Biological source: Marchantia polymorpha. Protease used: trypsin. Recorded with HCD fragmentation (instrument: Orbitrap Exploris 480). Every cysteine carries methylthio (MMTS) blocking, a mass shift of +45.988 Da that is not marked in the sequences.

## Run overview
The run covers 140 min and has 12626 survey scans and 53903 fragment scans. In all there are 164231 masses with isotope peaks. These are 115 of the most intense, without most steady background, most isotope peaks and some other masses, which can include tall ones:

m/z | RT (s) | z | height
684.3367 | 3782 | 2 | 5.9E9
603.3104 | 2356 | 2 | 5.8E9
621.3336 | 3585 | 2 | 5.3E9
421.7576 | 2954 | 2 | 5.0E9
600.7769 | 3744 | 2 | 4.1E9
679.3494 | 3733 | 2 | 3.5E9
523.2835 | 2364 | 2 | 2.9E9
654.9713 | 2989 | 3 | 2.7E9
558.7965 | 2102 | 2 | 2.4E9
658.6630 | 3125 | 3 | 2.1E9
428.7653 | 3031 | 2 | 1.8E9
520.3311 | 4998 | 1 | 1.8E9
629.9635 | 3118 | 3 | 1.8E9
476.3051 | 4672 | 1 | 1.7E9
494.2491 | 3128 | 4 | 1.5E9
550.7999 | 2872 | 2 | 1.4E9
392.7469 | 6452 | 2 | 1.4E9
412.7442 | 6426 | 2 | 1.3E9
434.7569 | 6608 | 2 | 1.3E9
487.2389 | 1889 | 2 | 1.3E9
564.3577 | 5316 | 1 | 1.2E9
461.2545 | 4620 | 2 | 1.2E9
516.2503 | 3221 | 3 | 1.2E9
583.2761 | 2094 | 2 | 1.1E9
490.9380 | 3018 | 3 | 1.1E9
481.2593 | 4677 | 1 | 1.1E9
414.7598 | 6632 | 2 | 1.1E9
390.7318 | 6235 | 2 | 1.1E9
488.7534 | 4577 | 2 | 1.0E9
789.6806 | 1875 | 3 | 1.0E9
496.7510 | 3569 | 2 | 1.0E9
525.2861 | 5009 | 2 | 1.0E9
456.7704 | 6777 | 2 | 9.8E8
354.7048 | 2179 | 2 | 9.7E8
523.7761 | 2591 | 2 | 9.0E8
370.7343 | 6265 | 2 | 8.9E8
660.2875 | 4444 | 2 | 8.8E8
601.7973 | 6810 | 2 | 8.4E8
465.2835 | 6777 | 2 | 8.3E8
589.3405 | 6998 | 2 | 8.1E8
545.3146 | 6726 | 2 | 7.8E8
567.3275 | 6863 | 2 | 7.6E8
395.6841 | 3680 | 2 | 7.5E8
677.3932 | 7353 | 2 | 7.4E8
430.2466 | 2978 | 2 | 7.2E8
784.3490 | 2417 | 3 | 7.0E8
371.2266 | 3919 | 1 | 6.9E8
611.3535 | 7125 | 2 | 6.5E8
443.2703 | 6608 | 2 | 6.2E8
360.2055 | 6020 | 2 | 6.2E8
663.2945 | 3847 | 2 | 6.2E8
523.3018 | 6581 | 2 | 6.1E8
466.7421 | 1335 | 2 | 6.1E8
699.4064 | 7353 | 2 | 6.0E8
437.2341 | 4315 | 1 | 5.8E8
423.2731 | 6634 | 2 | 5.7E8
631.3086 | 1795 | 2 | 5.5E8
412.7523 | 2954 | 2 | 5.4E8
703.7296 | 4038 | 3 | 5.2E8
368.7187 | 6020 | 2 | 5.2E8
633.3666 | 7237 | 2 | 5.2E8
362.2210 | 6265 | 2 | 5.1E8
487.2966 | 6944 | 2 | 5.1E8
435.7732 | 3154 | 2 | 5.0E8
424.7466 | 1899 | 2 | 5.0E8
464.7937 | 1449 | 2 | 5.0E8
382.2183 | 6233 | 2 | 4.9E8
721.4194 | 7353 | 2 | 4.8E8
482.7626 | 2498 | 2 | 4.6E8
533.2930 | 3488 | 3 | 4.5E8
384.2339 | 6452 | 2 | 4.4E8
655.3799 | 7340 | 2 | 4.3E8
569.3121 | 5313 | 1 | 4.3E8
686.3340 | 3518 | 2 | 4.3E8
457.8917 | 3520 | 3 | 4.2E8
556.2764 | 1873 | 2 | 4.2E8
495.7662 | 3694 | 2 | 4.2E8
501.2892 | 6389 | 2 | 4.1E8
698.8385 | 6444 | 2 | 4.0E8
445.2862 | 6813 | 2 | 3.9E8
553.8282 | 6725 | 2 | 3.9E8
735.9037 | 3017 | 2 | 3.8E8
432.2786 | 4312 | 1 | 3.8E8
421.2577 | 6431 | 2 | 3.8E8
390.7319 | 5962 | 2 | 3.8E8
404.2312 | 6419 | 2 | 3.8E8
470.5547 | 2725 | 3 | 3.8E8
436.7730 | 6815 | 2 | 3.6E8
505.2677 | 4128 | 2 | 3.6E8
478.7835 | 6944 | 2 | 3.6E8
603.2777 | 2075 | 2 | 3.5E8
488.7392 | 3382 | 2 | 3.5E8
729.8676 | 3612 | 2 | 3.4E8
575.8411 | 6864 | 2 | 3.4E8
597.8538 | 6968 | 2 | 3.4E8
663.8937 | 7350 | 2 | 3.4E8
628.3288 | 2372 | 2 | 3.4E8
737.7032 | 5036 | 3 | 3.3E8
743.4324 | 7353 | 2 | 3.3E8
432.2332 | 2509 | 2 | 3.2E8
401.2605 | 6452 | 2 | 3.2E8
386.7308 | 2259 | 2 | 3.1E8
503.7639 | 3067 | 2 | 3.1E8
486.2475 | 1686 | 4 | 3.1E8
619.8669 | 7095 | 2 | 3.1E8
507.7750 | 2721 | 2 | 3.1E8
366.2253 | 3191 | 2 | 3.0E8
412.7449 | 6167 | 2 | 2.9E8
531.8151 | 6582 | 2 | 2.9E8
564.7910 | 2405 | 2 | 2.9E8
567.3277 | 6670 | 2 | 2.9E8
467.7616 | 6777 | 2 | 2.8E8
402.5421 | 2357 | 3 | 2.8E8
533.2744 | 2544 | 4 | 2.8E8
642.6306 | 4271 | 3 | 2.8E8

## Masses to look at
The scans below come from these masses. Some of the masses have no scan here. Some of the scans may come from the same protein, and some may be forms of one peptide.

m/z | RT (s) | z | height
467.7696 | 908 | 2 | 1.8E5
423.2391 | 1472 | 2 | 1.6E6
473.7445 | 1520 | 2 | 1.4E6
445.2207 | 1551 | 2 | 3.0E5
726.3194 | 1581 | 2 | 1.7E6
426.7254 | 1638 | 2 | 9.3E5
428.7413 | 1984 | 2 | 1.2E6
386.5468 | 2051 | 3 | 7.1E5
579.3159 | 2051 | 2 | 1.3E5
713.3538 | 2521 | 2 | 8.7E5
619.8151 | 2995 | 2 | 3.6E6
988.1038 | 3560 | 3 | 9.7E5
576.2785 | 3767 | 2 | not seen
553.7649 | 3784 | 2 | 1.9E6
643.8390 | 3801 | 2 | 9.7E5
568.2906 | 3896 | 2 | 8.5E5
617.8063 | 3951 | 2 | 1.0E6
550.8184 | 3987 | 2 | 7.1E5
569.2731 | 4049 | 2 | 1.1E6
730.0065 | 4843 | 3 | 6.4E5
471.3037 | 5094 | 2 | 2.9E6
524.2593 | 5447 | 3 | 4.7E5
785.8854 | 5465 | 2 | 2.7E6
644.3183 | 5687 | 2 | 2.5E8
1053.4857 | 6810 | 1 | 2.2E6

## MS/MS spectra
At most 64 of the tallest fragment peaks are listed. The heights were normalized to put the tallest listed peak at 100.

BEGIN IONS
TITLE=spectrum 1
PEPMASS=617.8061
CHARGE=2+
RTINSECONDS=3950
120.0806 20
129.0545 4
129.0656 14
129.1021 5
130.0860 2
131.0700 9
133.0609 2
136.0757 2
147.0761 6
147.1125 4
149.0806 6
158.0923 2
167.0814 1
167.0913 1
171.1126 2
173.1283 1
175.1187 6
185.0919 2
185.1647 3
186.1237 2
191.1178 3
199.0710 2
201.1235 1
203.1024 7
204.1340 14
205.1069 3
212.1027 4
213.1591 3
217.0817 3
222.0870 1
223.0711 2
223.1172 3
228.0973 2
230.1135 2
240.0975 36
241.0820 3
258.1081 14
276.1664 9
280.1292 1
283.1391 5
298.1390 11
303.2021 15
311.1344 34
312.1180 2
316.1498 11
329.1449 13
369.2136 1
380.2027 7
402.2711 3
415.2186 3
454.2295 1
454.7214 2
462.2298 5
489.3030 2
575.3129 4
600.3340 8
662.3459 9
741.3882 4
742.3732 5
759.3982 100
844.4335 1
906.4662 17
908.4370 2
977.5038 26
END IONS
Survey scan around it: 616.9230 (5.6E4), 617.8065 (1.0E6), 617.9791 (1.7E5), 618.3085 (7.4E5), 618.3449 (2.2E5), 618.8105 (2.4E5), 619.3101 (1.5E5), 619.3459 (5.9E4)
Best match: EQAFPSLGETR, 99%
Protein: RNA helicase (Mp_5g09990, A0AAF6BGS3)
Identified fragments: 759.40 y7, 240.10 b2-H2O, 311.13 b3-H2O, 977.50 y9, 120.08 imm F, 906.47 y8, 258.11 b2, 329.14 b3, 276.17 y2, 662.35 y6, 380.20 y7 2+, 175.12 y1, 462.23 y4, 742.37 y7-NH3, 741.39 y7-H2O, 575.31 y5, 241.08 b2-NH3, 185.09 int(PS), 312.12 b3-NH3, 171.11 int(LG), 230.11 a2, 158.09 y1-NH3, 201.12 int(SL), 167.08 int(PS-H2O), 173.13 int(SL-CO)

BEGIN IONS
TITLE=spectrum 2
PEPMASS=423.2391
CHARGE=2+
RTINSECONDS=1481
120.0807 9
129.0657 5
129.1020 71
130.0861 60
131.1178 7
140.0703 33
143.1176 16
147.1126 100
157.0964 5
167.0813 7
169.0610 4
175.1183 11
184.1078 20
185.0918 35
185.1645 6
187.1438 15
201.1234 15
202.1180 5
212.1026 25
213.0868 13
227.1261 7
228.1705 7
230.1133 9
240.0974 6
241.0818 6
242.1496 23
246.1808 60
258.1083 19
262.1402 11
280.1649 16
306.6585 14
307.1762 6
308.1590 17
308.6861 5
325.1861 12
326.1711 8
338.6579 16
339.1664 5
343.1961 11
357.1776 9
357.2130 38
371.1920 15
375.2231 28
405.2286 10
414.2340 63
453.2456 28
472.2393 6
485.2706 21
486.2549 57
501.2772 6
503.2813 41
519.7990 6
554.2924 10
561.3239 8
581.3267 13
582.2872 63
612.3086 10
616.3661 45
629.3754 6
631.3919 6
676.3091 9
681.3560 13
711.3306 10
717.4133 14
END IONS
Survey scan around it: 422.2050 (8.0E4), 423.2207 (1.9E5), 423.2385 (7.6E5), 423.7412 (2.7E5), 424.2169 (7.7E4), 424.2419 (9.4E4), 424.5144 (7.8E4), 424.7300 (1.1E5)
Best match: QTLQEVK, 99%
Protein: Transmembrane protein (Mp_6g14800, A0AAF6BS42)
Identified fragments: 147.11 y1, 129.10 y1-H2O, 414.23 precursor-H2O 2+, 582.29 b5-H2O, 130.09 y1-NH3, 246.18 y2, 486.25 y4-NH3, 616.37 y5, 503.28 y4, 357.21 y3-H2O, 375.22 y3, 453.25 b4-H2O, 212.10 b2-H2O, 242.15 int(LQ), 485.27 y4-H2O, 258.11 int(QE), 371.19 int(LQE), 717.41 y6, 681.36 b6-H2O, 213.09 b2-NH3, 325.19 b3-H2O, 343.20 b3, 230.11 b2, 357.18 int(QEV), 326.17 b3-NH3, 228.17 y2-H2O, 472.24 int(TLQE), 240.10 int(QE-H2O), 202.12 a2, 308.69 y5 2+, 339.17 int(QEV-H2O)

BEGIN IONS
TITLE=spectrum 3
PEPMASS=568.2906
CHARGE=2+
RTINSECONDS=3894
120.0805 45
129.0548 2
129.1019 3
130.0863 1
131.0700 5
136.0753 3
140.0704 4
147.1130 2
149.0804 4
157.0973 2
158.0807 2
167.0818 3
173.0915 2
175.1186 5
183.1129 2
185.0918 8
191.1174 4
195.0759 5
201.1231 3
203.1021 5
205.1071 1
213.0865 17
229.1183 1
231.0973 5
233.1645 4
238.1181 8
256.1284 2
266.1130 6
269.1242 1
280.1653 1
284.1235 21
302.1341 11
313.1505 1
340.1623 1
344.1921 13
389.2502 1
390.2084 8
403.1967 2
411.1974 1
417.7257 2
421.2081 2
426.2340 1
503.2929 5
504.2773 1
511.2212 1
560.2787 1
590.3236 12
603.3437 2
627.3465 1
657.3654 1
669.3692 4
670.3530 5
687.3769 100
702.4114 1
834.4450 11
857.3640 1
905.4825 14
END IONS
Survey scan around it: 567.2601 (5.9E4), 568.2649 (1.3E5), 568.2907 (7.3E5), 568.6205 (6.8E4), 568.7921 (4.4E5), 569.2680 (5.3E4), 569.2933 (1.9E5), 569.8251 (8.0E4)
Best match: ETAFPSLGASR, 99%
Protein: RNA helicase (Mp_5g09990, A0AAF6BGS3)
Identified fragments: 687.38 y7, 120.08 imm F, 284.12 b3-H2O, 213.09 b2-H2O, 905.48 y9, 344.19 y7 2+, 590.32 y6, 834.45 y8, 302.13 b3, 390.21 y4, 185.09 int(PS), 203.10 a2, 503.29 y5, 670.35 y7-NH3, 231.10 b2, 175.12 y1, 669.37 y7-H2O, 201.12 int(SL), 167.08 int(PS-H2O), 417.73 y8 2+, 173.09 int(TA), 157.10 int(PS-CO), 403.20 int(AFPS), 183.11 int(SL-H2O), 426.23 int(PSLGA)

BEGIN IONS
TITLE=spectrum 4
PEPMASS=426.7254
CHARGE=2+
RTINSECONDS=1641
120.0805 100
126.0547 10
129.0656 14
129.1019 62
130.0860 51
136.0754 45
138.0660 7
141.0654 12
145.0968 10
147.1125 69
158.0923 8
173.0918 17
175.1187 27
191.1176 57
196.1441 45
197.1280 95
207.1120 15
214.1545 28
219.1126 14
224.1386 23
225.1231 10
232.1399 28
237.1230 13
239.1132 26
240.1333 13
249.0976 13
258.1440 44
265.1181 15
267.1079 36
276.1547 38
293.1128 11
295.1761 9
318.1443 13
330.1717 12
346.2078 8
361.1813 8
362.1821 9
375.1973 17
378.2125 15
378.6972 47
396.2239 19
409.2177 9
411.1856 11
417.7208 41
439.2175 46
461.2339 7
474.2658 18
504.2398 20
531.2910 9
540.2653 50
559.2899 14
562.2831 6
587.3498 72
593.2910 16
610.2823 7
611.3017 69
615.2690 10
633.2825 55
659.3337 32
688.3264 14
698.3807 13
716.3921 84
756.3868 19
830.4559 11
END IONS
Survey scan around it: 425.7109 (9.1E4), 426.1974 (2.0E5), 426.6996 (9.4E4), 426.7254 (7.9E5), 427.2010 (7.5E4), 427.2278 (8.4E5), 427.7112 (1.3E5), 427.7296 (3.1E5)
Best match: QLATYEK, 99%
Protein: Uncharacterized protein (Mp_1g22420, A0AAF6AT41)
Identified fragments: 611.30 y5, 147.11 y1, 129.10 y1-H2O, 130.09 y1-NH3, 540.27 y4, 439.22 y3, 136.08 imm Y, 258.14 y2-H2O, 417.72 precursor-H2O 2+, 276.15 y2, 214.15 a2, 224.14 b2-H2O, 396.22 b4-H2O, 593.29 y5-H2O, 688.33 b6-H2O, 559.29 b5-H2O, 225.12 b2-NH3, 295.18 b3-H2O

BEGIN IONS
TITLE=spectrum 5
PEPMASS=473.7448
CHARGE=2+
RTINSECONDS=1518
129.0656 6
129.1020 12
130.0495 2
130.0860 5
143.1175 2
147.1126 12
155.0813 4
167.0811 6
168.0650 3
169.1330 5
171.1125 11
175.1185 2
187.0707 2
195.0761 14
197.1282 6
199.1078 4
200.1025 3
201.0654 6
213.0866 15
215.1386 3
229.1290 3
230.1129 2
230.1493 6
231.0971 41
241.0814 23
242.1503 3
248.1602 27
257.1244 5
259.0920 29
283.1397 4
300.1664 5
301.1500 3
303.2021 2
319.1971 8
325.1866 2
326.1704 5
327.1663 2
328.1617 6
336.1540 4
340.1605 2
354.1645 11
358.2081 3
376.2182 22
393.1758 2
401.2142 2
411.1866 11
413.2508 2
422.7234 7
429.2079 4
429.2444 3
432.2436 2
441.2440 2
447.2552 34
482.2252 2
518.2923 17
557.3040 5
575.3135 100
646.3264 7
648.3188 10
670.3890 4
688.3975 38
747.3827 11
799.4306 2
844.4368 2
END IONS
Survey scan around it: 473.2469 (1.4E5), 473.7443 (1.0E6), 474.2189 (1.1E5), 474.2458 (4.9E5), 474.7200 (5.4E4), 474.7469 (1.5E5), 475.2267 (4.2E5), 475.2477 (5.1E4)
Best match: EELGAAGATK, 99%
Protein: H/ACA ribonucleoprotein complex subunit 2 (AXG93_1962s1750, A0A176WDK1)
Identified fragments: 575.31 y7, 231.10 a2, 688.40 y8, 447.26 y5, 259.09 b2, 248.16 y2, 241.08 b2-H2O, 376.22 y4, 518.29 y6, 147.11 y1, 129.10 y1-H2O, 411.19 b4-H2O, 354.16 b3-H2O, 171.11 int(LG), 319.20 y3, 129.07 int(GA), 230.15 y2-H2O, 130.09 y1-NH3, 557.30 y7-H2O, 257.12 int(GAAG), 670.39 y8-H2O, 242.15 int(LGA), 200.10 int(GAA), 429.24 y5-H2O, 358.21 y4-H2O, 301.15 int(AGAT), 482.23 b5-H2O, 230.11 int(GAT), 143.12 int(LG-CO), 799.43 y9-H2O

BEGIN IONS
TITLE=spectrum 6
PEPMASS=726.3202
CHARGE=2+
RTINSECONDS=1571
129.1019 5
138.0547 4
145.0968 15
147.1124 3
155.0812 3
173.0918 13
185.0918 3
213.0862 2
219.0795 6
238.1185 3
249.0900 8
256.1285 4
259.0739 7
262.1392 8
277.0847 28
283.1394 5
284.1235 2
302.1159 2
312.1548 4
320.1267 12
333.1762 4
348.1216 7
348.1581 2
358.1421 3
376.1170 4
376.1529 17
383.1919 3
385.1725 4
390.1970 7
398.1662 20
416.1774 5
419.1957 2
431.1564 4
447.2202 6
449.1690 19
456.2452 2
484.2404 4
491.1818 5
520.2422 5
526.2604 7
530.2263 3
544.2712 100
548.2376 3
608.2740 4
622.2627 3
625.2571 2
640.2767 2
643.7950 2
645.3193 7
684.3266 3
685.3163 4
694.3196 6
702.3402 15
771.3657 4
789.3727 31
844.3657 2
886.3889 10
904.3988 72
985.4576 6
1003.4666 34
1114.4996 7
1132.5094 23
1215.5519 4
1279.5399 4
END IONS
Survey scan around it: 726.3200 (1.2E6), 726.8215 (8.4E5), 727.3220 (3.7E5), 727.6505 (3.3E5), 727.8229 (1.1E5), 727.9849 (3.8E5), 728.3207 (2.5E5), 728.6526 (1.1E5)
Best match: TAM(+15.99)EVDSGTPGGADK, 99%
Protein: H/ACA ribonucleoprotein complex subunit 2 (AXG93_1962s1750, A0A176WDK1)
Identified fragments: 544.27 y6, 904.40 y10, 1003.47 y11, 789.37 y9, 277.08 int(M(+15.99)E), 1132.51 y12, 398.17 int(PGGAD), 449.17 b4, 376.15 int(M(+15.99)EV), 702.34 y8, 145.10 a2, 173.09 b2, 320.13 b3, 886.39 y10-H2O, 249.09 int(M(+15.99)E-CO), 262.14 y2, 390.20 y4, 526.26 y6-H2O, 259.07 int(M(+15.99)E-H2O), 1114.50 y12-H2O, 645.32 y7, 348.12 int(AM(+15.99)E), 694.32 precursor-CH4SO 2+, 219.08 int(AM(+15.99)), 985.46 y11-H2O, 447.22 y5, 491.18 int(M(+15.99)EVD), 520.24 a5, 283.14 int(PGGA), 129.10 y1-H2O, 484.24 b5-CH4SO, 385.17 b4-CH4SO, 333.18 y3, 1279.54 y13, 771.37 y9-H2O, 1215.55 y13-CH4SO, 256.13 b3-CH4SO, 431.16 b4-H2O, 685.32 y8-NH3, 608.27 y13-CH4SO 2+, 147.11 y1, 358.14 int(M(+15.99)EV-H2O), 548.24 b5, 684.33 y8-H2O, 155.08 b2-H2O, 530.23 b5-H2O, 640.28 y13 2+, 302.12 b3-H2O, 844.37 b9-CH4SO

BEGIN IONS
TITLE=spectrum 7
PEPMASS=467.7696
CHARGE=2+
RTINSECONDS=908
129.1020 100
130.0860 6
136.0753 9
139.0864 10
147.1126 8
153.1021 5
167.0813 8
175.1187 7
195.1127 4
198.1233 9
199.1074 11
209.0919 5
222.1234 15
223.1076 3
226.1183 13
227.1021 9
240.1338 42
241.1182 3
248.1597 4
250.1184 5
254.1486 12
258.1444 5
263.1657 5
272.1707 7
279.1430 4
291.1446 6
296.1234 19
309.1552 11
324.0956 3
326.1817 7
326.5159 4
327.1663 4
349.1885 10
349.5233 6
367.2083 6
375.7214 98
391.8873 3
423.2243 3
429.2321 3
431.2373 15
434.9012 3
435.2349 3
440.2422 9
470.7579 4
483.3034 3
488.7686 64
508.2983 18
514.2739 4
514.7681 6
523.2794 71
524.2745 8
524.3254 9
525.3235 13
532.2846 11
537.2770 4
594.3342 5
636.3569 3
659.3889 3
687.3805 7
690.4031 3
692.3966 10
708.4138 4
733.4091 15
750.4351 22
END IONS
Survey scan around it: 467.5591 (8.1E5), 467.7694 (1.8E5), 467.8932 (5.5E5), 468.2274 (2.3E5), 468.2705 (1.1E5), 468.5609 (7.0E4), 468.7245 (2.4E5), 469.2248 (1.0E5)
Best match: not identified

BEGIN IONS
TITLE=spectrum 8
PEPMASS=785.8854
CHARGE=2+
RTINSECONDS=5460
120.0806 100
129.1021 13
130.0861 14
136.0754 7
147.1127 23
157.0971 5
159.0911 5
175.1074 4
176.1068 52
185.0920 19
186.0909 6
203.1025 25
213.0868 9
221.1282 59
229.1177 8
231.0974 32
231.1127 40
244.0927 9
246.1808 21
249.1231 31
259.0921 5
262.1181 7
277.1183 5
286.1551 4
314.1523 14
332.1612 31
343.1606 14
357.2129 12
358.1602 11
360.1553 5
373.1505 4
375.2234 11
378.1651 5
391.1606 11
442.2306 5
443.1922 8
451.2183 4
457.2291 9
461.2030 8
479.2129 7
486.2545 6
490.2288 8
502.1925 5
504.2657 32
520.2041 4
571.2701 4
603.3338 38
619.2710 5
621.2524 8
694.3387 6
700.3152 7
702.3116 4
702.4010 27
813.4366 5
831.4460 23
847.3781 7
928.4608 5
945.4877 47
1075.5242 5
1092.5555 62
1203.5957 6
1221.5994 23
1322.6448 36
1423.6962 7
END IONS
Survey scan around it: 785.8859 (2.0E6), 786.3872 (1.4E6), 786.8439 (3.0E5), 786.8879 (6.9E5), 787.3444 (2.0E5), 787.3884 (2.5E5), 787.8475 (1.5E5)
Best match: FTTEFNEVVEEVK, 99%
Protein: H/ACA ribonucleoprotein complex subunit 2 (AXG93_1962s1750, A0A176WDK1)
Identified fragments: 120.08 imm F, 1092.56 y9, 221.13 a2, 945.49 y8, 231.11 b2-H2O, 603.33 y5, 1322.64 y11, 231.10 int(TE), 504.27 y4, 332.16 b3-H2O, 249.12 b2, 702.40 y6, 203.10 int(TT), 147.11 y1, 1221.60 y10, 831.45 y7, 246.18 y2, 185.09 int(TT-H2O), 130.09 y1-NH3, 343.16 int(NEV), 129.10 y1-H2O, 357.21 y3-H2O, 375.22 y3, 391.16 int(EFN), 358.16 int(VEE), 457.23 int(EVVE), 244.09 int(NE), 213.09 int(TE-H2O), 229.12 int(EV), 461.20 b4-H2O, 490.23 int(FNEV), 479.21 b4, 1423.70 y12, 262.12 int(FN), 1203.60 y10-H2O, 486.25 y4-H2O, 378.17 int(TEF), 277.12 int(EF), 813.44 y7-H2O, 442.23 int(NEVV), 360.16 int(TEF-H2O), 1075.52 y9-NH3, 928.46 y8-NH3, 259.09 int(EE), 373.15 int(EFN-H2O), 451.22 a4, 520.20 int(EFNE), 175.11 int(TT-CO)

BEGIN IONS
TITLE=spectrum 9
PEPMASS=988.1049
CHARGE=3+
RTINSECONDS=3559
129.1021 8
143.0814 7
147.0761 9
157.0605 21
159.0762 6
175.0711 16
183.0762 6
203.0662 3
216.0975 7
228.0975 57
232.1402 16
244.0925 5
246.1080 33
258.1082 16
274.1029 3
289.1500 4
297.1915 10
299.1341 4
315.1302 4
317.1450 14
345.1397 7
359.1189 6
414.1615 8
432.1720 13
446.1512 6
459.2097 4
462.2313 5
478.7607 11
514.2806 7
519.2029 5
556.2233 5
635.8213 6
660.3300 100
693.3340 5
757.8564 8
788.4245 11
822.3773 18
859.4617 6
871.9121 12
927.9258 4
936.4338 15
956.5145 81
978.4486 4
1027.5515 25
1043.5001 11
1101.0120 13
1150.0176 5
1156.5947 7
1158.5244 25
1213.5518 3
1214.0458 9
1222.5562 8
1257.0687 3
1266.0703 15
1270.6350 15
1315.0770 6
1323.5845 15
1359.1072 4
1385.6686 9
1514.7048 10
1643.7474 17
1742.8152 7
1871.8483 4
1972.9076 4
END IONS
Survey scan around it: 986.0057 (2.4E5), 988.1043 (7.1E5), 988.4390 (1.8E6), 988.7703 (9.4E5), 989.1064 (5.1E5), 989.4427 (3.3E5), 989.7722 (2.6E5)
Best match: SSAADSQDDLTEVEEDNEAPAKPTTEGR, 99%
Protein: RNA helicase (Mp_5g09990, A0AAF6BGS3)
Identified fragments: 660.33 y6, 956.51 y9, 228.10 b3-H2O, 246.11 b3, 1027.55 y10, 1158.52 y21 2+, 157.06 b2-H2O, 822.38 y15 2+, 1643.75 y15, 258.11 int(AAD), 232.14 y2, 175.07 b2, 1323.58 y24 2+, 936.43 y17 2+, 1266.07 y23 2+, 1270.64 y12, 317.15 b4, 432.17 b5, 1101.01 y20 2+, 871.91 y16 2+, 478.76 y9 2+, 1043.50 y19 2+, 788.42 y7, 297.19 int(PAK), 1514.70 y14, 147.08 a2, 1385.67 y13, 1214.05 y22-NH3 2+, 757.86 y14 2+, 1222.56 y22 2+, 414.16 b5-H2O, 1742.82 y16, 345.14 int(SAAD), 1156.59 y11, 216.10 int(SQ), 514.28 y10 2+, 143.08 int(AA), 859.46 y8, 1315.08 y24-NH3 2+, 359.12 int(QDD), 446.15 int(DSQD), 635.82 y12 2+, 159.08 int(SA), 244.09 int(QD), 1150.02 y21-NH3 2+, 519.20 b6, 462.23 y4, 693.33 y13 2+, 1359.11 y25 2+, 299.13 b4-H2O, 315.13 int(NEA), 289.15 a4, 1871.85 y17, 978.45 y18-NH3 2+, 459.21 int(DLTE), 927.93 y17-NH3 2+, 1972.91 y18, 203.07 int(DS), 1257.07 y23-H2O 2+, 274.10 int(ADS), 1213.55 y22-H2O 2+

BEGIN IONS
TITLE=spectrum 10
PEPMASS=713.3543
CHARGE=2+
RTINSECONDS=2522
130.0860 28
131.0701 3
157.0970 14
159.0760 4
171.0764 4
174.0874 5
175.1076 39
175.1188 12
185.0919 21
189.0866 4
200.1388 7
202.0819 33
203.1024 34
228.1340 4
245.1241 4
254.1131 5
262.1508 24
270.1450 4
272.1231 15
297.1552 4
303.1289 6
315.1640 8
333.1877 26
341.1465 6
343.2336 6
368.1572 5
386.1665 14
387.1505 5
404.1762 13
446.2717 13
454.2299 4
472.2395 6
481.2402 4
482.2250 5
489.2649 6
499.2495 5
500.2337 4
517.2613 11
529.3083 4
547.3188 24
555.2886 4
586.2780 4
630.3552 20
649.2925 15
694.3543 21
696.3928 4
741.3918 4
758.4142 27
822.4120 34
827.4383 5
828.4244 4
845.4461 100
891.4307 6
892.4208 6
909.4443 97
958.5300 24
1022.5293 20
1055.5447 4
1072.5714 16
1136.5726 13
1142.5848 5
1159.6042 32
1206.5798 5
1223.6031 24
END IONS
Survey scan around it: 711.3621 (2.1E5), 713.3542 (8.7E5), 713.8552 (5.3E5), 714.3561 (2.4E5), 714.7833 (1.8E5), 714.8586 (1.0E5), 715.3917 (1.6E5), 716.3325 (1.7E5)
Best match: TTSNLSQM(+15.99)TLASR, 99%
Protein: Transmembrane protein (Mp_6g14800, A0AAF6BS42)
Identified fragments: 845.45 y8-CH4SO, 909.44 y8, 175.11 a2, 203.10 b2, 822.41 y7, 202.08 int(SN), 1159.60 y11-CH4SO, 758.41 y7-CH4SO, 333.19 y3, 958.53 y9-CH4SO, 262.15 y2, 547.32 y5, 1223.60 y11, 694.35 y6, 185.09 b2-H2O, 630.36 y6-CH4SO, 1022.53 y9, 1072.57 y10-CH4SO, 272.12 b3-H2O, 386.17 b4-H2O, 1136.57 y10, 446.27 y4, 404.18 b4, 175.12 y1, 517.26 b5, 315.16 int(SNL), 200.14 int(NL-CO), 489.26 a5, 303.13 int(TSN), 891.43 y8-H2O, 892.42 y8-NH3, 387.15 b4-NH3, 174.09 int(SN-CO), 1206.58 y11-NH3, 499.25 b5-H2O, 228.13 int(NL), 500.23 b5-NH3, 159.08 int(AS), 171.08 int(TS-H2O), 245.12 y2-NH3, 189.09 int(TS), 529.31 y5-H2O, 297.16 int(SNL-H2O), 586.28 b6-H2O

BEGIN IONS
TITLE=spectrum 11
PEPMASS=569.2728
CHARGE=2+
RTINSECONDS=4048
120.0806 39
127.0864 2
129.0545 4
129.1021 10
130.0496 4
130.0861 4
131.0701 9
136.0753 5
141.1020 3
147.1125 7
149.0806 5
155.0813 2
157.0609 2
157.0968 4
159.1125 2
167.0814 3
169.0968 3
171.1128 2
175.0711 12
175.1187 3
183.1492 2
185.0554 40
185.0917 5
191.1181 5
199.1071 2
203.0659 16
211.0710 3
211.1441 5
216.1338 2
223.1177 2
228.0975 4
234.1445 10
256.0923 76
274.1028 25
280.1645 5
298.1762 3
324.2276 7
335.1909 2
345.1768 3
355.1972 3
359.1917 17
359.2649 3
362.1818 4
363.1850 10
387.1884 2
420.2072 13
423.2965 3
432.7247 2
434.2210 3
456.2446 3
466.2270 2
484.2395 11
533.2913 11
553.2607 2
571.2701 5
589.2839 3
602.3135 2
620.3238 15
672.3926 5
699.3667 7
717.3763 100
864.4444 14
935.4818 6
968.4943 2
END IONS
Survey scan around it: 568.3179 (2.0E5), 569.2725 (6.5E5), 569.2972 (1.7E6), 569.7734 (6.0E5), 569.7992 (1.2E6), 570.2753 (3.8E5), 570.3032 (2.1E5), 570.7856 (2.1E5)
Best match: DSAFPSLGESK, 99%
Protein: RNA helicase (Mp_5g09990, A0AAF6BGS3)
Identified fragments: 717.38 y7, 256.09 b3-H2O, 185.06 b2-H2O, 120.08 imm F, 274.10 b3, 359.19 y7 2+, 203.07 b2, 620.32 y6, 864.44 y8, 420.21 y4, 175.07 a2, 533.29 y5, 484.24 int(PSLGE), 129.10 y1-H2O, 363.19 y3, 234.14 y2, 147.11 y1, 699.37 y7-H2O, 935.48 y9, 280.16 int(PSL-H2O), 185.09 int(PS), 571.27 int(PSLGES), 157.10 int(PS-CO), 130.09 y1-NH3, 298.18 int(PSL), 355.20 int(PSLG), 167.08 int(PS-H2O), 345.18 y3-H2O, 602.31 y6-H2O, 432.72 y8 2+, 216.13 y2-H2O, 387.19 int(SLGE), 171.11 int(LG)

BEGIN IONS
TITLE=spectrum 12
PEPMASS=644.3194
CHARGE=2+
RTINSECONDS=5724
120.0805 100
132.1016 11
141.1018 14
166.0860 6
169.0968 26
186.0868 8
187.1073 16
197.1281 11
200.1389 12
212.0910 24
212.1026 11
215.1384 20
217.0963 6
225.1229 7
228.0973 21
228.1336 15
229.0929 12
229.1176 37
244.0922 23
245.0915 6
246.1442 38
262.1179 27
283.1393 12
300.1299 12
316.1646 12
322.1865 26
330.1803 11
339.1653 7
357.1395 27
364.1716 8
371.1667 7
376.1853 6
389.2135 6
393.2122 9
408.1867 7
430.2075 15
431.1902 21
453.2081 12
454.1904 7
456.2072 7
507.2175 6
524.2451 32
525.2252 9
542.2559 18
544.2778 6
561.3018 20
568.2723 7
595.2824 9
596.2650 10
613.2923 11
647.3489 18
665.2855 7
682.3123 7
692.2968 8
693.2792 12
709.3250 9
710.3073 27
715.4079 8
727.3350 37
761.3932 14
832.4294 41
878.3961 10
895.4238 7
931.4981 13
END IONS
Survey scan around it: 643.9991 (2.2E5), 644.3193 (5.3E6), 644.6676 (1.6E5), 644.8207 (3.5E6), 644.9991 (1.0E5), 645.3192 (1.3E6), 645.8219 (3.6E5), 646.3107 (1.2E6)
Best match: (+42.01)-ANEVANPIDFR, 99%
Protein: Coiled-coil domain-containing protein 86 (AXG93_1670s1110, A0A176WFT6)
Identified fragments: 120.08 imm F, 832.43 y7, 357.14 b3, 322.19 y2, 228.10 b2, 647.35 y5, 761.39 y6, 931.50 y8, 283.14 int(ANP), 456.21 b4, 376.19 int(IDF)

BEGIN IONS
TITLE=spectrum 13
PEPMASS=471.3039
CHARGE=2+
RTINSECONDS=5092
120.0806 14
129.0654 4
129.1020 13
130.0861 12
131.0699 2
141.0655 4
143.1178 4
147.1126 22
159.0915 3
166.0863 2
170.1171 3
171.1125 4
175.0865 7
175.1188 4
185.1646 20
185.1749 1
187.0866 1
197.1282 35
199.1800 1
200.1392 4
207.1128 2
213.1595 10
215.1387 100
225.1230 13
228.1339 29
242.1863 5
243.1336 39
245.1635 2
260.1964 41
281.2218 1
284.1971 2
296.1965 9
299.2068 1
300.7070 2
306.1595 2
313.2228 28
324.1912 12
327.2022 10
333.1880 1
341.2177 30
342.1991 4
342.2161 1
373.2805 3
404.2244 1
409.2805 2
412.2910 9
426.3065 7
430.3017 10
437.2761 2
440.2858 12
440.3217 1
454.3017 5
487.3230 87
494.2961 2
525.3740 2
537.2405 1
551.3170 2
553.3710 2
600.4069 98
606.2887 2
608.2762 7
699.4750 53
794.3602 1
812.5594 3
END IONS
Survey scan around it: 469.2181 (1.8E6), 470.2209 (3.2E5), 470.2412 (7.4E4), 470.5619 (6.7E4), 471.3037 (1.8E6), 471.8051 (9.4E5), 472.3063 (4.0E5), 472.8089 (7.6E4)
Best match: ELVLGGIIK, 99%
Protein: Transmembrane protein (Mp_6g14800, A0AAF6BS42)
Identified fragments: 215.14 a2, 600.41 y6, 487.32 y5, 699.48 y7, 260.20 y2, 243.13 b2, 341.22 int(LGGI), 228.13 int(LGG), 147.11 y1, 185.16 int(LV-CO), 225.12 b2-H2O, 129.10 y1-H2O, 130.09 y1-NH3, 324.19 b3-H2O, 430.30 y4, 327.20 int(VLGG), 213.16 int(LV), 412.29 y4-H2O, 242.19 y2-H2O, 143.12 int(LG-CO), 342.20 b3, 171.11 int(LG), 373.28 y3, 812.56 y8, 300.71 y6 2+, 551.32 b6-H2O, 494.30 b5-H2O, 437.28 b4-H2O, 284.20 int(GII)

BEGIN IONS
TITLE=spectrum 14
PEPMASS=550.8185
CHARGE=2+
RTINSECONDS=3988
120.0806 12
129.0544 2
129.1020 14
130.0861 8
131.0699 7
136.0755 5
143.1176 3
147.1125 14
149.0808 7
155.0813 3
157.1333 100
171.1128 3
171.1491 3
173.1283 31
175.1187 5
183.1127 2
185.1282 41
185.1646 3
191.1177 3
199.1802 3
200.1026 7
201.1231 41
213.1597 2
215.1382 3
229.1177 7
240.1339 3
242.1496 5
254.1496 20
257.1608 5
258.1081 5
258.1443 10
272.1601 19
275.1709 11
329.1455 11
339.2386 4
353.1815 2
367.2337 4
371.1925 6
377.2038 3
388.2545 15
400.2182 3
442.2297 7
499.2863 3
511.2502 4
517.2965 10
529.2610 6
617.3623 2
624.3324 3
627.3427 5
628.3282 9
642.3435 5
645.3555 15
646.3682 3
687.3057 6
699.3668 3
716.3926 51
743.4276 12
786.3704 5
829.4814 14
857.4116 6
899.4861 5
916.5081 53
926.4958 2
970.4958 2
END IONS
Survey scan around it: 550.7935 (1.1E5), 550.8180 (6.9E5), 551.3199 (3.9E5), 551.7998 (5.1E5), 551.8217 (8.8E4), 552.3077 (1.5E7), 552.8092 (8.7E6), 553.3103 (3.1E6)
Best match: ALSLAQELQK, 99%
Protein: RNA helicase (Mp_5g09990, A0AAF6BGS3)
Identified fragments: 157.13 a2, 916.51 y8, 716.39 y6, 201.12 int(LS), 185.13 b2, 173.13 int(LS-CO), 254.15 b3-H2O, 272.16 b3, 645.36 y5, 388.25 y3, 829.48 y7, 129.10 y1-H2O, 147.11 y1, 329.15 int(AQE), 275.17 y2, 517.30 y4, 258.14 y2-NH3, 628.33 y5-NH3, 130.09 y1-NH3, 200.10 int(AQ), 442.23 int(LAQE), 371.19 int(QEL), 257.16 y2-H2O, 242.15 int(LQ), 258.11 int(QE), 899.49 y8-NH3, 627.34 y5-H2O, 367.23 b4-H2O, 699.37 y6-NH3, 400.22 int(SLAQ), 499.29 y4-H2O, 183.11 int(LS-H2O), 353.18 int(QEL-H2O)

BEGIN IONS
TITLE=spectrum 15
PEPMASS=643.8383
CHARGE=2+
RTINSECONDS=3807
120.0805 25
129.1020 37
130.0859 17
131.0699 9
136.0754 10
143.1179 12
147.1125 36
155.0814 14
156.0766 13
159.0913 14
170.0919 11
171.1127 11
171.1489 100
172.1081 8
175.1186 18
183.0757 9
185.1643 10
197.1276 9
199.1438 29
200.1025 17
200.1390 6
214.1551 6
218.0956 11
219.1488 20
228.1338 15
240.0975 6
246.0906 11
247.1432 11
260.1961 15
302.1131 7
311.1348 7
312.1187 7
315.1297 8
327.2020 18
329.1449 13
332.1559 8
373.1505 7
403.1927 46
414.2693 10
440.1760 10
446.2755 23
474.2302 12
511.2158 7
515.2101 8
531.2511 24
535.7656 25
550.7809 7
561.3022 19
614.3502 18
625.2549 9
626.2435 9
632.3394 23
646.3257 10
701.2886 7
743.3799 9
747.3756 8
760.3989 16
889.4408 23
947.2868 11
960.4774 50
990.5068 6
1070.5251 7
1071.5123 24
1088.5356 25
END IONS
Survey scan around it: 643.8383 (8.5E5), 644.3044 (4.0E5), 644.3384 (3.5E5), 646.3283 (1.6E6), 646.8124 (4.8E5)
Best match: VVQAEQADWIK, 99%
Protein: RNA helicase (Mp_5g09990, A0AAF6BGS3)
Identified fragments: 171.15 a2, 960.48 y8, 129.10 y1-H2O, 147.11 y1, 199.14 b2, 1088.54 y9, 535.77 y9-H2O 2+, 1071.51 y9-NH3, 889.44 y7, 446.28 y3, 632.34 y5, 561.30 y4, 327.20 b3, 200.10 int(QA), 130.09 y1-NH3, 760.40 y6, 260.20 y2, 228.13 int(VQ), 159.09 imm W, 329.14 int(QAE), 315.13 int(QAD), 172.11 int(QA-CO), 1070.53 y9-H2O, 373.15 int(ADW), 311.13 int(QAE-H2O), 302.11 int(DW), 200.14 int(VQ-CO)

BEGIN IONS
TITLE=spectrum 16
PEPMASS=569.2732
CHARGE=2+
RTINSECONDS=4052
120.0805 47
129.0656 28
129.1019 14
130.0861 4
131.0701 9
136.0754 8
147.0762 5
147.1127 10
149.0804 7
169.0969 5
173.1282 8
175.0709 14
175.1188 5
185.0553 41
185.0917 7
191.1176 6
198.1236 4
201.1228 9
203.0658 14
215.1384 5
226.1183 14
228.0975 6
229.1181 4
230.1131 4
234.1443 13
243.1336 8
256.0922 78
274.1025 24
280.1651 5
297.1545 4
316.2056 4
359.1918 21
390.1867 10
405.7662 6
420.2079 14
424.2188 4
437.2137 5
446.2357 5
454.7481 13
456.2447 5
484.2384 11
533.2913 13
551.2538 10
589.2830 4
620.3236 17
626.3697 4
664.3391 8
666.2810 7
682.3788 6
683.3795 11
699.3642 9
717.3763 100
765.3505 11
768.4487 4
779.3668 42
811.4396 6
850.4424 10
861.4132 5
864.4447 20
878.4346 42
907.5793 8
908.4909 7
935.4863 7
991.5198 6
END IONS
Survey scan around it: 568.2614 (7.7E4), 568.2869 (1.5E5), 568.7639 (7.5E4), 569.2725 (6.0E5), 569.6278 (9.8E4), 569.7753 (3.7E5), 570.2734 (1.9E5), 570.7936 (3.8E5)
The same precursor as scan 11 and at about the same time. The peaks in common include scan 11's y2, y4, y5, y6, y7, y7 2+, y8 and y9.
Best match: DSAFPSLGESK, 99%
Protein: RNA helicase (Mp_5g09990, A0AAF6BGS3)
Identified fragments: 717.38 y7, 256.09 b3-H2O, 120.08 imm F, 185.06 b2-H2O, 274.10 b3, 359.19 y7 2+, 864.44 y8, 620.32 y6, 420.21 y4, 175.07 a2, 129.10 y1-H2O, 203.07 b2, 533.29 y5, 234.14 y2, 484.24 int(PSLGE), 147.11 y1, 201.12 int(SL), 699.36 y7-H2O, 173.13 int(SL-CO), 185.09 int(PS), 935.49 y9, 130.09 y1-NH3

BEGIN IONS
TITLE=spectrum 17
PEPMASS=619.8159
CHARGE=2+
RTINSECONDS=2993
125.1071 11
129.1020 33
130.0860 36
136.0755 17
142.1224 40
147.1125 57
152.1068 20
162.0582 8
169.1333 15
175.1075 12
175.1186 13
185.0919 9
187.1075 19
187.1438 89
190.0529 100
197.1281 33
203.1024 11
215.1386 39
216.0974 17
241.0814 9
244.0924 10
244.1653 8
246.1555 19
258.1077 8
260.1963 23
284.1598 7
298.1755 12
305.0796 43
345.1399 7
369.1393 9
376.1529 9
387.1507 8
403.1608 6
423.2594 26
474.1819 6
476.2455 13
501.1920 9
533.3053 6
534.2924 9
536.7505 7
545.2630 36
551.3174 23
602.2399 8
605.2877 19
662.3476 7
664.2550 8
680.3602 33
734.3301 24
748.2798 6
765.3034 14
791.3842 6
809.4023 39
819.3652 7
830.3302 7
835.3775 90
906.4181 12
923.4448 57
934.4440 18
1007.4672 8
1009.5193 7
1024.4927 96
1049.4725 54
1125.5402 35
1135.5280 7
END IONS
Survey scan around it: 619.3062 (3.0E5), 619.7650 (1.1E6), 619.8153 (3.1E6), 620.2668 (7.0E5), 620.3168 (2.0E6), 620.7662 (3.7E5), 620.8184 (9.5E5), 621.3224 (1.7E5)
Best match: LTTNEEQYIK, 99%
Protein: Transmembrane protein (Mp_6g14800, A0AAF6BS42)
Identified fragments: 1024.49 y8, 187.14 a2, 147.11 y1, 923.44 y7, 215.14 b2, 809.40 y6, 130.09 y1-NH3, 1125.54 y9, 129.10 y1-H2O, 197.13 b2-H2O, 680.36 y5, 423.26 y3, 260.20 y2, 551.32 y4, 136.08 imm Y, 216.10 int(TN), 906.42 y7-NH3, 298.18 b3-H2O, 175.11 int(TT-CO), 203.10 int(TT), 244.09 int(NE), 534.29 y4-NH3, 501.19 int(NEEQ), 185.09 int(TT-H2O), 369.14 int(EEQ-H2O), 387.15 int(EEQ), 258.11 int(EQ), 1007.47 y8-NH3, 345.14 int(TNE), 662.35 y5-H2O, 791.38 y6-H2O, 533.31 y4-H2O, 474.18 int(TNEE)

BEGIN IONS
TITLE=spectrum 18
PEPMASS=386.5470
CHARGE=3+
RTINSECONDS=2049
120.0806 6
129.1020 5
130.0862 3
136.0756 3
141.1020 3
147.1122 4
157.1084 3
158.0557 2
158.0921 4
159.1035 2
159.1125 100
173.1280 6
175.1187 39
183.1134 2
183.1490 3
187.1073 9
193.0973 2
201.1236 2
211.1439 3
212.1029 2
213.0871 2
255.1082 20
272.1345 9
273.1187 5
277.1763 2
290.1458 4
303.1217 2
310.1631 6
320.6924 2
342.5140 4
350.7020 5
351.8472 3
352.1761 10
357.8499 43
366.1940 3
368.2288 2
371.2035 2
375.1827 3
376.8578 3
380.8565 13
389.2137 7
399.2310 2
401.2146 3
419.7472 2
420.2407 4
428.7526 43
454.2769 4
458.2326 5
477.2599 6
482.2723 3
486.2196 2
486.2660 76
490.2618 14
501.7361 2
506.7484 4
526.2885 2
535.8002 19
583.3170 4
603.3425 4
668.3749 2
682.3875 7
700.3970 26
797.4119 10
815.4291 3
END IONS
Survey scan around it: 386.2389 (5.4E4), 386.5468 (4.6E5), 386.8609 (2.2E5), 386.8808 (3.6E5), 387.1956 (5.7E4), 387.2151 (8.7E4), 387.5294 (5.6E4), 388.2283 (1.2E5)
Best match: SVDRPLTVDR, 99%
Protein: MICOS complex subunit MIC60 (AXG93_3818s1240, A0A176VK28)
Identified fragments: 159.11 a2, 486.27 y8 2+, 428.75 y7 2+, 175.12 y1, 700.40 y6, 535.80 y9 2+, 490.26 y4, 187.11 b2, 272.13 y2-H2O, 389.21 y3, 682.39 y6-H2O, 173.13 int(TV-CO), 477.26 y8-H2O 2+, 458.23 b4, 273.12 y2-NH3, 350.70 y6 2+, 290.15 y2, 420.24 y7-NH3 2+, 603.34 y5, 158.09 y1-NH3, 211.14 int(PL), 183.15 int(PL-CO), 482.27 int(DRPL), 157.11 y1-H2O, 371.20 y3-H2O, 201.12 int(TV), 419.75 y7-H2O 2+, 668.37 b6, 526.29 int(PLTVD), 183.11 int(TV-H2O)

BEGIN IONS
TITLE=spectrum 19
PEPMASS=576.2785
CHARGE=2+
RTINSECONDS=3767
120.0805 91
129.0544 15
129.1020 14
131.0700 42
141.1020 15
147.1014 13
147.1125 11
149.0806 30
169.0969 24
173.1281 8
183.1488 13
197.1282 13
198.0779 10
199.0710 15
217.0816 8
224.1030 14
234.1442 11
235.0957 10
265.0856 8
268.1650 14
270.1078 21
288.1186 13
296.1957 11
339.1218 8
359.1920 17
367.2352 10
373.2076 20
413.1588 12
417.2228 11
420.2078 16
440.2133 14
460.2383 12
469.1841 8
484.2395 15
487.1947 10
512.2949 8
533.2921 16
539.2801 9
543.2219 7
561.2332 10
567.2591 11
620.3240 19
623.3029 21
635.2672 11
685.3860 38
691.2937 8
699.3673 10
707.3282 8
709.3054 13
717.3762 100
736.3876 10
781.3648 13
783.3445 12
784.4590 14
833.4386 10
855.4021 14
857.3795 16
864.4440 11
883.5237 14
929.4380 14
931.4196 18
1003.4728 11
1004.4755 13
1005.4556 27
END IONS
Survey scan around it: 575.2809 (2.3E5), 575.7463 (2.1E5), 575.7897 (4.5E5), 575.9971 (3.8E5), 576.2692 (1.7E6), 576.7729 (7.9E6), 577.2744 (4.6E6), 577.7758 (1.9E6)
Best match: ESAFPSLGESK, 98%
Protein: RNA helicase (Mp_5g09990, A0AAF6BGS3)
Identified fragments: 717.38 y7, 120.08 imm F, 1005.46 b10, 270.11 b3-H2O, 620.32 y6, 359.19 y7 2+, 533.29 y5, 420.21 y4, 484.24 int(PSLGE), 199.07 b2-H2O, 129.10 y1-H2O, 288.12 b3, 147.11 y1, 234.14 y2, 864.44 y8, 699.37 y7-H2O, 217.08 b2

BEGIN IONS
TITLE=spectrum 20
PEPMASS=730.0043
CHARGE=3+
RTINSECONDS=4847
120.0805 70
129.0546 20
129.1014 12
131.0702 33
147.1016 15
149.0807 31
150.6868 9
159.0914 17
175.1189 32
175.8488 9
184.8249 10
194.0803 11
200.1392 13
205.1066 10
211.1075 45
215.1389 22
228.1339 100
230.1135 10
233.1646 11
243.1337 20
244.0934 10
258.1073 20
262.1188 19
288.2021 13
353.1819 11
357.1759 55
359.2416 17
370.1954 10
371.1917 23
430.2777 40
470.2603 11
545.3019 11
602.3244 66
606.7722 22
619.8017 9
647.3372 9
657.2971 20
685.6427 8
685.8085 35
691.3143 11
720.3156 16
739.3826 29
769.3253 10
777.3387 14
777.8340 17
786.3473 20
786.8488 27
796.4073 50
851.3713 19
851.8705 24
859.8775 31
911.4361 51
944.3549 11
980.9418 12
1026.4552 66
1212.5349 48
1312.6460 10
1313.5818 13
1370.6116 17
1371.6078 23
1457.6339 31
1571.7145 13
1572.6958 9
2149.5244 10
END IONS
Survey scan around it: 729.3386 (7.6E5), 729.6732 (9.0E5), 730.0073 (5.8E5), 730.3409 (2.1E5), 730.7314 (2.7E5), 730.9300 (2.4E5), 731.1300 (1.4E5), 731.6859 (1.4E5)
Best match: VQELFNSGTWDDGHGDAALR, 99%
Protein: Formin-like protein (Mp_4g12830, A0AAF6B9B3)
Identified fragments: 228.13 b2, 120.08 imm F, 602.32 y6, 1026.46 y10, 357.18 b3, 911.44 y9, 796.41 y8, 1212.53 y11, 211.11 b2-NH3, 430.28 y4, 685.81 y13 2+, 175.12 y1, 859.88 y16 2+, 1457.63 y14, 739.38 y7, 786.85 y15 2+ iso1, 851.87 y16-NH3 2+ iso1, 1371.61 y13 iso1, 371.19 int(QEL), 606.77 y11 2+, 215.14 int(EL-CO), 786.35 y15 2+, 657.30 y12 2+, 258.11 int(QE), 243.13 int(EL), 262.12 int(FN), 851.37 y16-NH3 2+, 1370.61 y13, 777.83 y15-NH3 2+, 159.09 imm W, 359.24 y3, 720.32 y14-H2O 2+, 777.34 y15-H2O 2+, 1313.58 y12, 288.20 y2, 200.14 a2, 980.94 y18 2+, 470.26 b4, 353.18 int(QEL-H2O), 545.30 y5, 230.11 int(QE-CO), 244.09 int(GDA), 370.20 y7 2+

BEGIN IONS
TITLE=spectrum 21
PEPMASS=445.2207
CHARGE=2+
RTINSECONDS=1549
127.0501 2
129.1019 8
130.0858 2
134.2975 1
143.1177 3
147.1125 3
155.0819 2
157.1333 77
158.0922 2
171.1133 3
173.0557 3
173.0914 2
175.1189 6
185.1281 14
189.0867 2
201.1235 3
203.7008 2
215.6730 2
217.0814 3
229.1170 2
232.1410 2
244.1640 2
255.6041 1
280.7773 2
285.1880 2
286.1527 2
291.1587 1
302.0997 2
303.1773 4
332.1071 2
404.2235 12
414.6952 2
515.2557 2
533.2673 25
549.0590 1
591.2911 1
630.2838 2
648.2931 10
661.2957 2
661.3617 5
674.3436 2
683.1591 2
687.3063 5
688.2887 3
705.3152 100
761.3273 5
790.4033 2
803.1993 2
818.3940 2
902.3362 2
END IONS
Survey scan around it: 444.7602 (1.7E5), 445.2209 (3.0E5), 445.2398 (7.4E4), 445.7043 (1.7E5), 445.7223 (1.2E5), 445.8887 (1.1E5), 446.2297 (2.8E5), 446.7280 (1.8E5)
Best match: ALGDETAGR, 99%
Protein: MalT-like TPR region domain-containing protein (AXG93_3102s1360, A0A176W8H1)
Identified fragments: 705.32 y7, 157.13 a2, 533.27 y5, 185.13 b2, 404.22 y4, 648.29 y6, 175.12 y1, 687.31 y7-H2O, 303.18 y3, 173.06 int(GD), 688.29 y7-NH3, 171.11 int(LG), 143.12 int(LG-CO), 232.14 y2, 630.28 y6-H2O, 155.08 int(TA-H2O), 158.09 y1-NH3, 302.10 int(GDE), 515.26 y5-H2O, 173.09 int(TA), 818.39 y8, 286.15 y3-NH3

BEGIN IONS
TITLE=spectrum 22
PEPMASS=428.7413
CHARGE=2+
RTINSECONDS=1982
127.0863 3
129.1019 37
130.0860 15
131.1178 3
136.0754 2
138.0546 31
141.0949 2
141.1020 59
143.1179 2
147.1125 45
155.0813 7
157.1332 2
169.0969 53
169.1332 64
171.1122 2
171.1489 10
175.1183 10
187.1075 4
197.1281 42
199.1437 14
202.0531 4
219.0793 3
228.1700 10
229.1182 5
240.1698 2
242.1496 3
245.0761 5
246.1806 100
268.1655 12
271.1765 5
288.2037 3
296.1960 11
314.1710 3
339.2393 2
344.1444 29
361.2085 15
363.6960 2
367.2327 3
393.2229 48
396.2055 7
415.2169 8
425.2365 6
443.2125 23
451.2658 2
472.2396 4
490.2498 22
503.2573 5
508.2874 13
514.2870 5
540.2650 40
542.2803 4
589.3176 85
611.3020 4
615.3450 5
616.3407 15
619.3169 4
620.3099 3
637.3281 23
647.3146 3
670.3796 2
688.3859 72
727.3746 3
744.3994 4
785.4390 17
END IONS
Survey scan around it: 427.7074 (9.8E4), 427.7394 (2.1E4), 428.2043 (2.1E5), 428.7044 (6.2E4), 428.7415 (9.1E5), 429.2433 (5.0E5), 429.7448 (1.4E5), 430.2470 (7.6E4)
Best match: APVVEDVK, 99%
Protein: RNA helicase (Mp_5g09990, A0AAF6BGS3)
Identified fragments: 246.18 y2, 589.32 y5, 688.39 y6, 169.13 int(PV-CO), 141.10 a2, 169.10 b2, 393.22 y7 2+, 147.11 y1, 197.13 int(PV), 540.27 int(PVVED), 129.10 y1-H2O, 344.14 int(VED), 443.21 int(VVED), 490.25 y4, 785.44 y7, 361.21 y3, 130.09 y1-NH3, 199.14 int(VV), 268.17 b3, 296.20 int(PVV), 171.15 int(VV-CO), 228.17 y2-H2O, 425.24 int(PVVE), 245.08 int(ED), 229.12 int(VE), 472.24 y4-H2O, 611.30 b6, 367.23 b4, 240.17 a3, 670.38 y6-H2O, 339.24 a4

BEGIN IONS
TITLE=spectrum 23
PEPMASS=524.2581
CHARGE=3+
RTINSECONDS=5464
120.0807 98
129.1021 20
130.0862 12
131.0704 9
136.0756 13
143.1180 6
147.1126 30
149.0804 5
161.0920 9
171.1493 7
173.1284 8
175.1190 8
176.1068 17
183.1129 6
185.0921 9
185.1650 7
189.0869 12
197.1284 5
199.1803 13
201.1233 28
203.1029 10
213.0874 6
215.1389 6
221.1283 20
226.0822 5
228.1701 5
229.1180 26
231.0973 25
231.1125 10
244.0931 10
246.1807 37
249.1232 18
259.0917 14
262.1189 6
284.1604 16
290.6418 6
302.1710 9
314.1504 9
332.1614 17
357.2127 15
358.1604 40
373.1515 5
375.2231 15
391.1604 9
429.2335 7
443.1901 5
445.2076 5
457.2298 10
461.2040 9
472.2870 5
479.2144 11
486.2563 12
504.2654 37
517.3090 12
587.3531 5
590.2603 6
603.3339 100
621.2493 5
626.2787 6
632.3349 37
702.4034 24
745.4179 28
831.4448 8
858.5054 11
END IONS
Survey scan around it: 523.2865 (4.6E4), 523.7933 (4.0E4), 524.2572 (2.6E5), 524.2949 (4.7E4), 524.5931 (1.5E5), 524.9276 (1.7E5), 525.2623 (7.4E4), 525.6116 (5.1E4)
The same neutral mass as scan 8, in a different charge state and at about the same time. The peaks in common include that scan's b4, y1, y2, y3, y4, y5, y6 and y7.
Best match: FTTEFNEVVEEVK, 99%
Protein: H/ACA ribonucleoprotein complex subunit 2 (AXG93_1962s1750, A0A176WDK1)
Identified fragments: 603.33 y5, 120.08 imm F, 358.16 int(VEE), 504.27 y4, 246.18 y2, 147.11 y1, 201.12 int(EV-CO), 229.12 int(EV), 231.10 int(TE), 702.40 y6, 221.13 a2, 129.10 y1-H2O, 249.12 b2, 332.16 b3-H2O, 357.21 y3-H2O, 375.22 y3, 259.09 int(EE), 486.26 y4-H2O, 130.09 y1-NH3, 479.21 b4, 231.11 b2-H2O, 457.23 int(EVVE), 203.10 int(TT), 244.09 int(NE), 185.09 int(TT-H2O), 461.20 b4-H2O, 302.17 y5 2+, 391.16 int(EFN), 831.44 y7, 262.12 int(FN), 626.28 b5, 213.09 int(TE-H2O), 373.15 int(EFN-H2O), 226.08 int(NE-H2O), 228.17 y2-H2O

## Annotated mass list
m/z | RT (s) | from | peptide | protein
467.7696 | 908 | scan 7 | unassigned | -
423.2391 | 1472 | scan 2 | QTLQEVK | Transmembrane protein (A0AAF6BS42)
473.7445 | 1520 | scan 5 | EELGAAGATK | H/ACA ribonucleoprotein complex subunit 2 (A0A176WDK1)
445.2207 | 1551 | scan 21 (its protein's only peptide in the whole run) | ALGDETAGR | MalT-like TPR region domain-containing protein (A0A176W8H1) (rests on one peptide)
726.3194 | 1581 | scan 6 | TAM(+15.99)EVDSGTPGGADK | H/ACA ribonucleoprotein complex subunit 2 (A0A176WDK1)
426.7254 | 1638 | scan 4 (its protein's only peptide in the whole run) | QLATYEK | Uncharacterized protein (A0AAF6AT41) (rests on one peptide)
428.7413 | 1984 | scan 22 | APVVEDVK | RNA helicase (A0AAF6BGS3)
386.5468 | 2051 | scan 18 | SVDRPLTVDR | MICOS complex subunit MIC60 (A0A176VK28)
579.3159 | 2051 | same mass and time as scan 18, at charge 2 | SVDRPLTVDR | MICOS complex subunit MIC60 (A0A176VK28)
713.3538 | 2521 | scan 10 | TTSNLSQM(+15.99)TLASR | Transmembrane protein (A0AAF6BS42)
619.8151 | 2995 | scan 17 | LTTNEEQYIK | Transmembrane protein (A0AAF6BS42)
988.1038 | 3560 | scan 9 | SSAADSQDDLTEVEEDNEAPAKPTTEGR | RNA helicase (A0AAF6BGS3)
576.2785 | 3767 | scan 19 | ESAFPSLGESK | RNA helicase (A0AAF6BGS3)
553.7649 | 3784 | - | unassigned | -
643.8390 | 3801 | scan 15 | VVQAEQADWIK | RNA helicase (A0AAF6BGS3)
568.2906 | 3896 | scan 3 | ETAFPSLGASR | RNA helicase (A0AAF6BGS3)
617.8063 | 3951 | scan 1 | EQAFPSLGETR | RNA helicase (A0AAF6BGS3)
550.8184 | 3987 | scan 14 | ALSLAQELQK | RNA helicase (A0AAF6BGS3)
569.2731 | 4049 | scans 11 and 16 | DSAFPSLGESK | RNA helicase (A0AAF6BGS3)
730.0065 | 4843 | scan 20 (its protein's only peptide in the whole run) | VQELFNSGTWDDGHGDAALR | Formin-like protein (A0AAF6B9B3) (rests on one peptide)
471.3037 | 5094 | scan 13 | ELVLGGIIK | Transmembrane protein (A0AAF6BS42)
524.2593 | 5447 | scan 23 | FTTEFNEVVEEVK | H/ACA ribonucleoprotein complex subunit 2 (A0A176WDK1)
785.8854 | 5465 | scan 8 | FTTEFNEVVEEVK | H/ACA ribonucleoprotein complex subunit 2 (A0A176WDK1)
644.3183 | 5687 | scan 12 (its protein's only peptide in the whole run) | (+42.01)-ANEVANPIDFR | Coiled-coil domain-containing protein 86 (A0A176WFT6) (rests on one peptide)
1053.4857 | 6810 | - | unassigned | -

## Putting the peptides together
- Scans 1, 3, 9, 11, 14, 15, 16, 19 and 22: 8 peptides of RNA helicase (Mp_5g09990, A0AAF6BGS3). These scans cover residues 185-195, 244-253, 327-337, 344-354, 361-371, 378-388, 439-446 and 733-760 of its 1646 residues.
- Scans 2, 10, 13 and 17: 4 peptides of Transmembrane protein (Mp_6g14800, A0AAF6BS42). These scans cover residues 376-388, 392-398, 416-424 and 505-514 of its 606 residues.
- Scans 5, 6, 8 and 23: 3 peptides of H/ACA ribonucleoprotein complex subunit 2 (AXG93_1962s1750, A0A176WDK1). These scans cover residues 2-16, 105-114 and 139-151 of its 158 residues.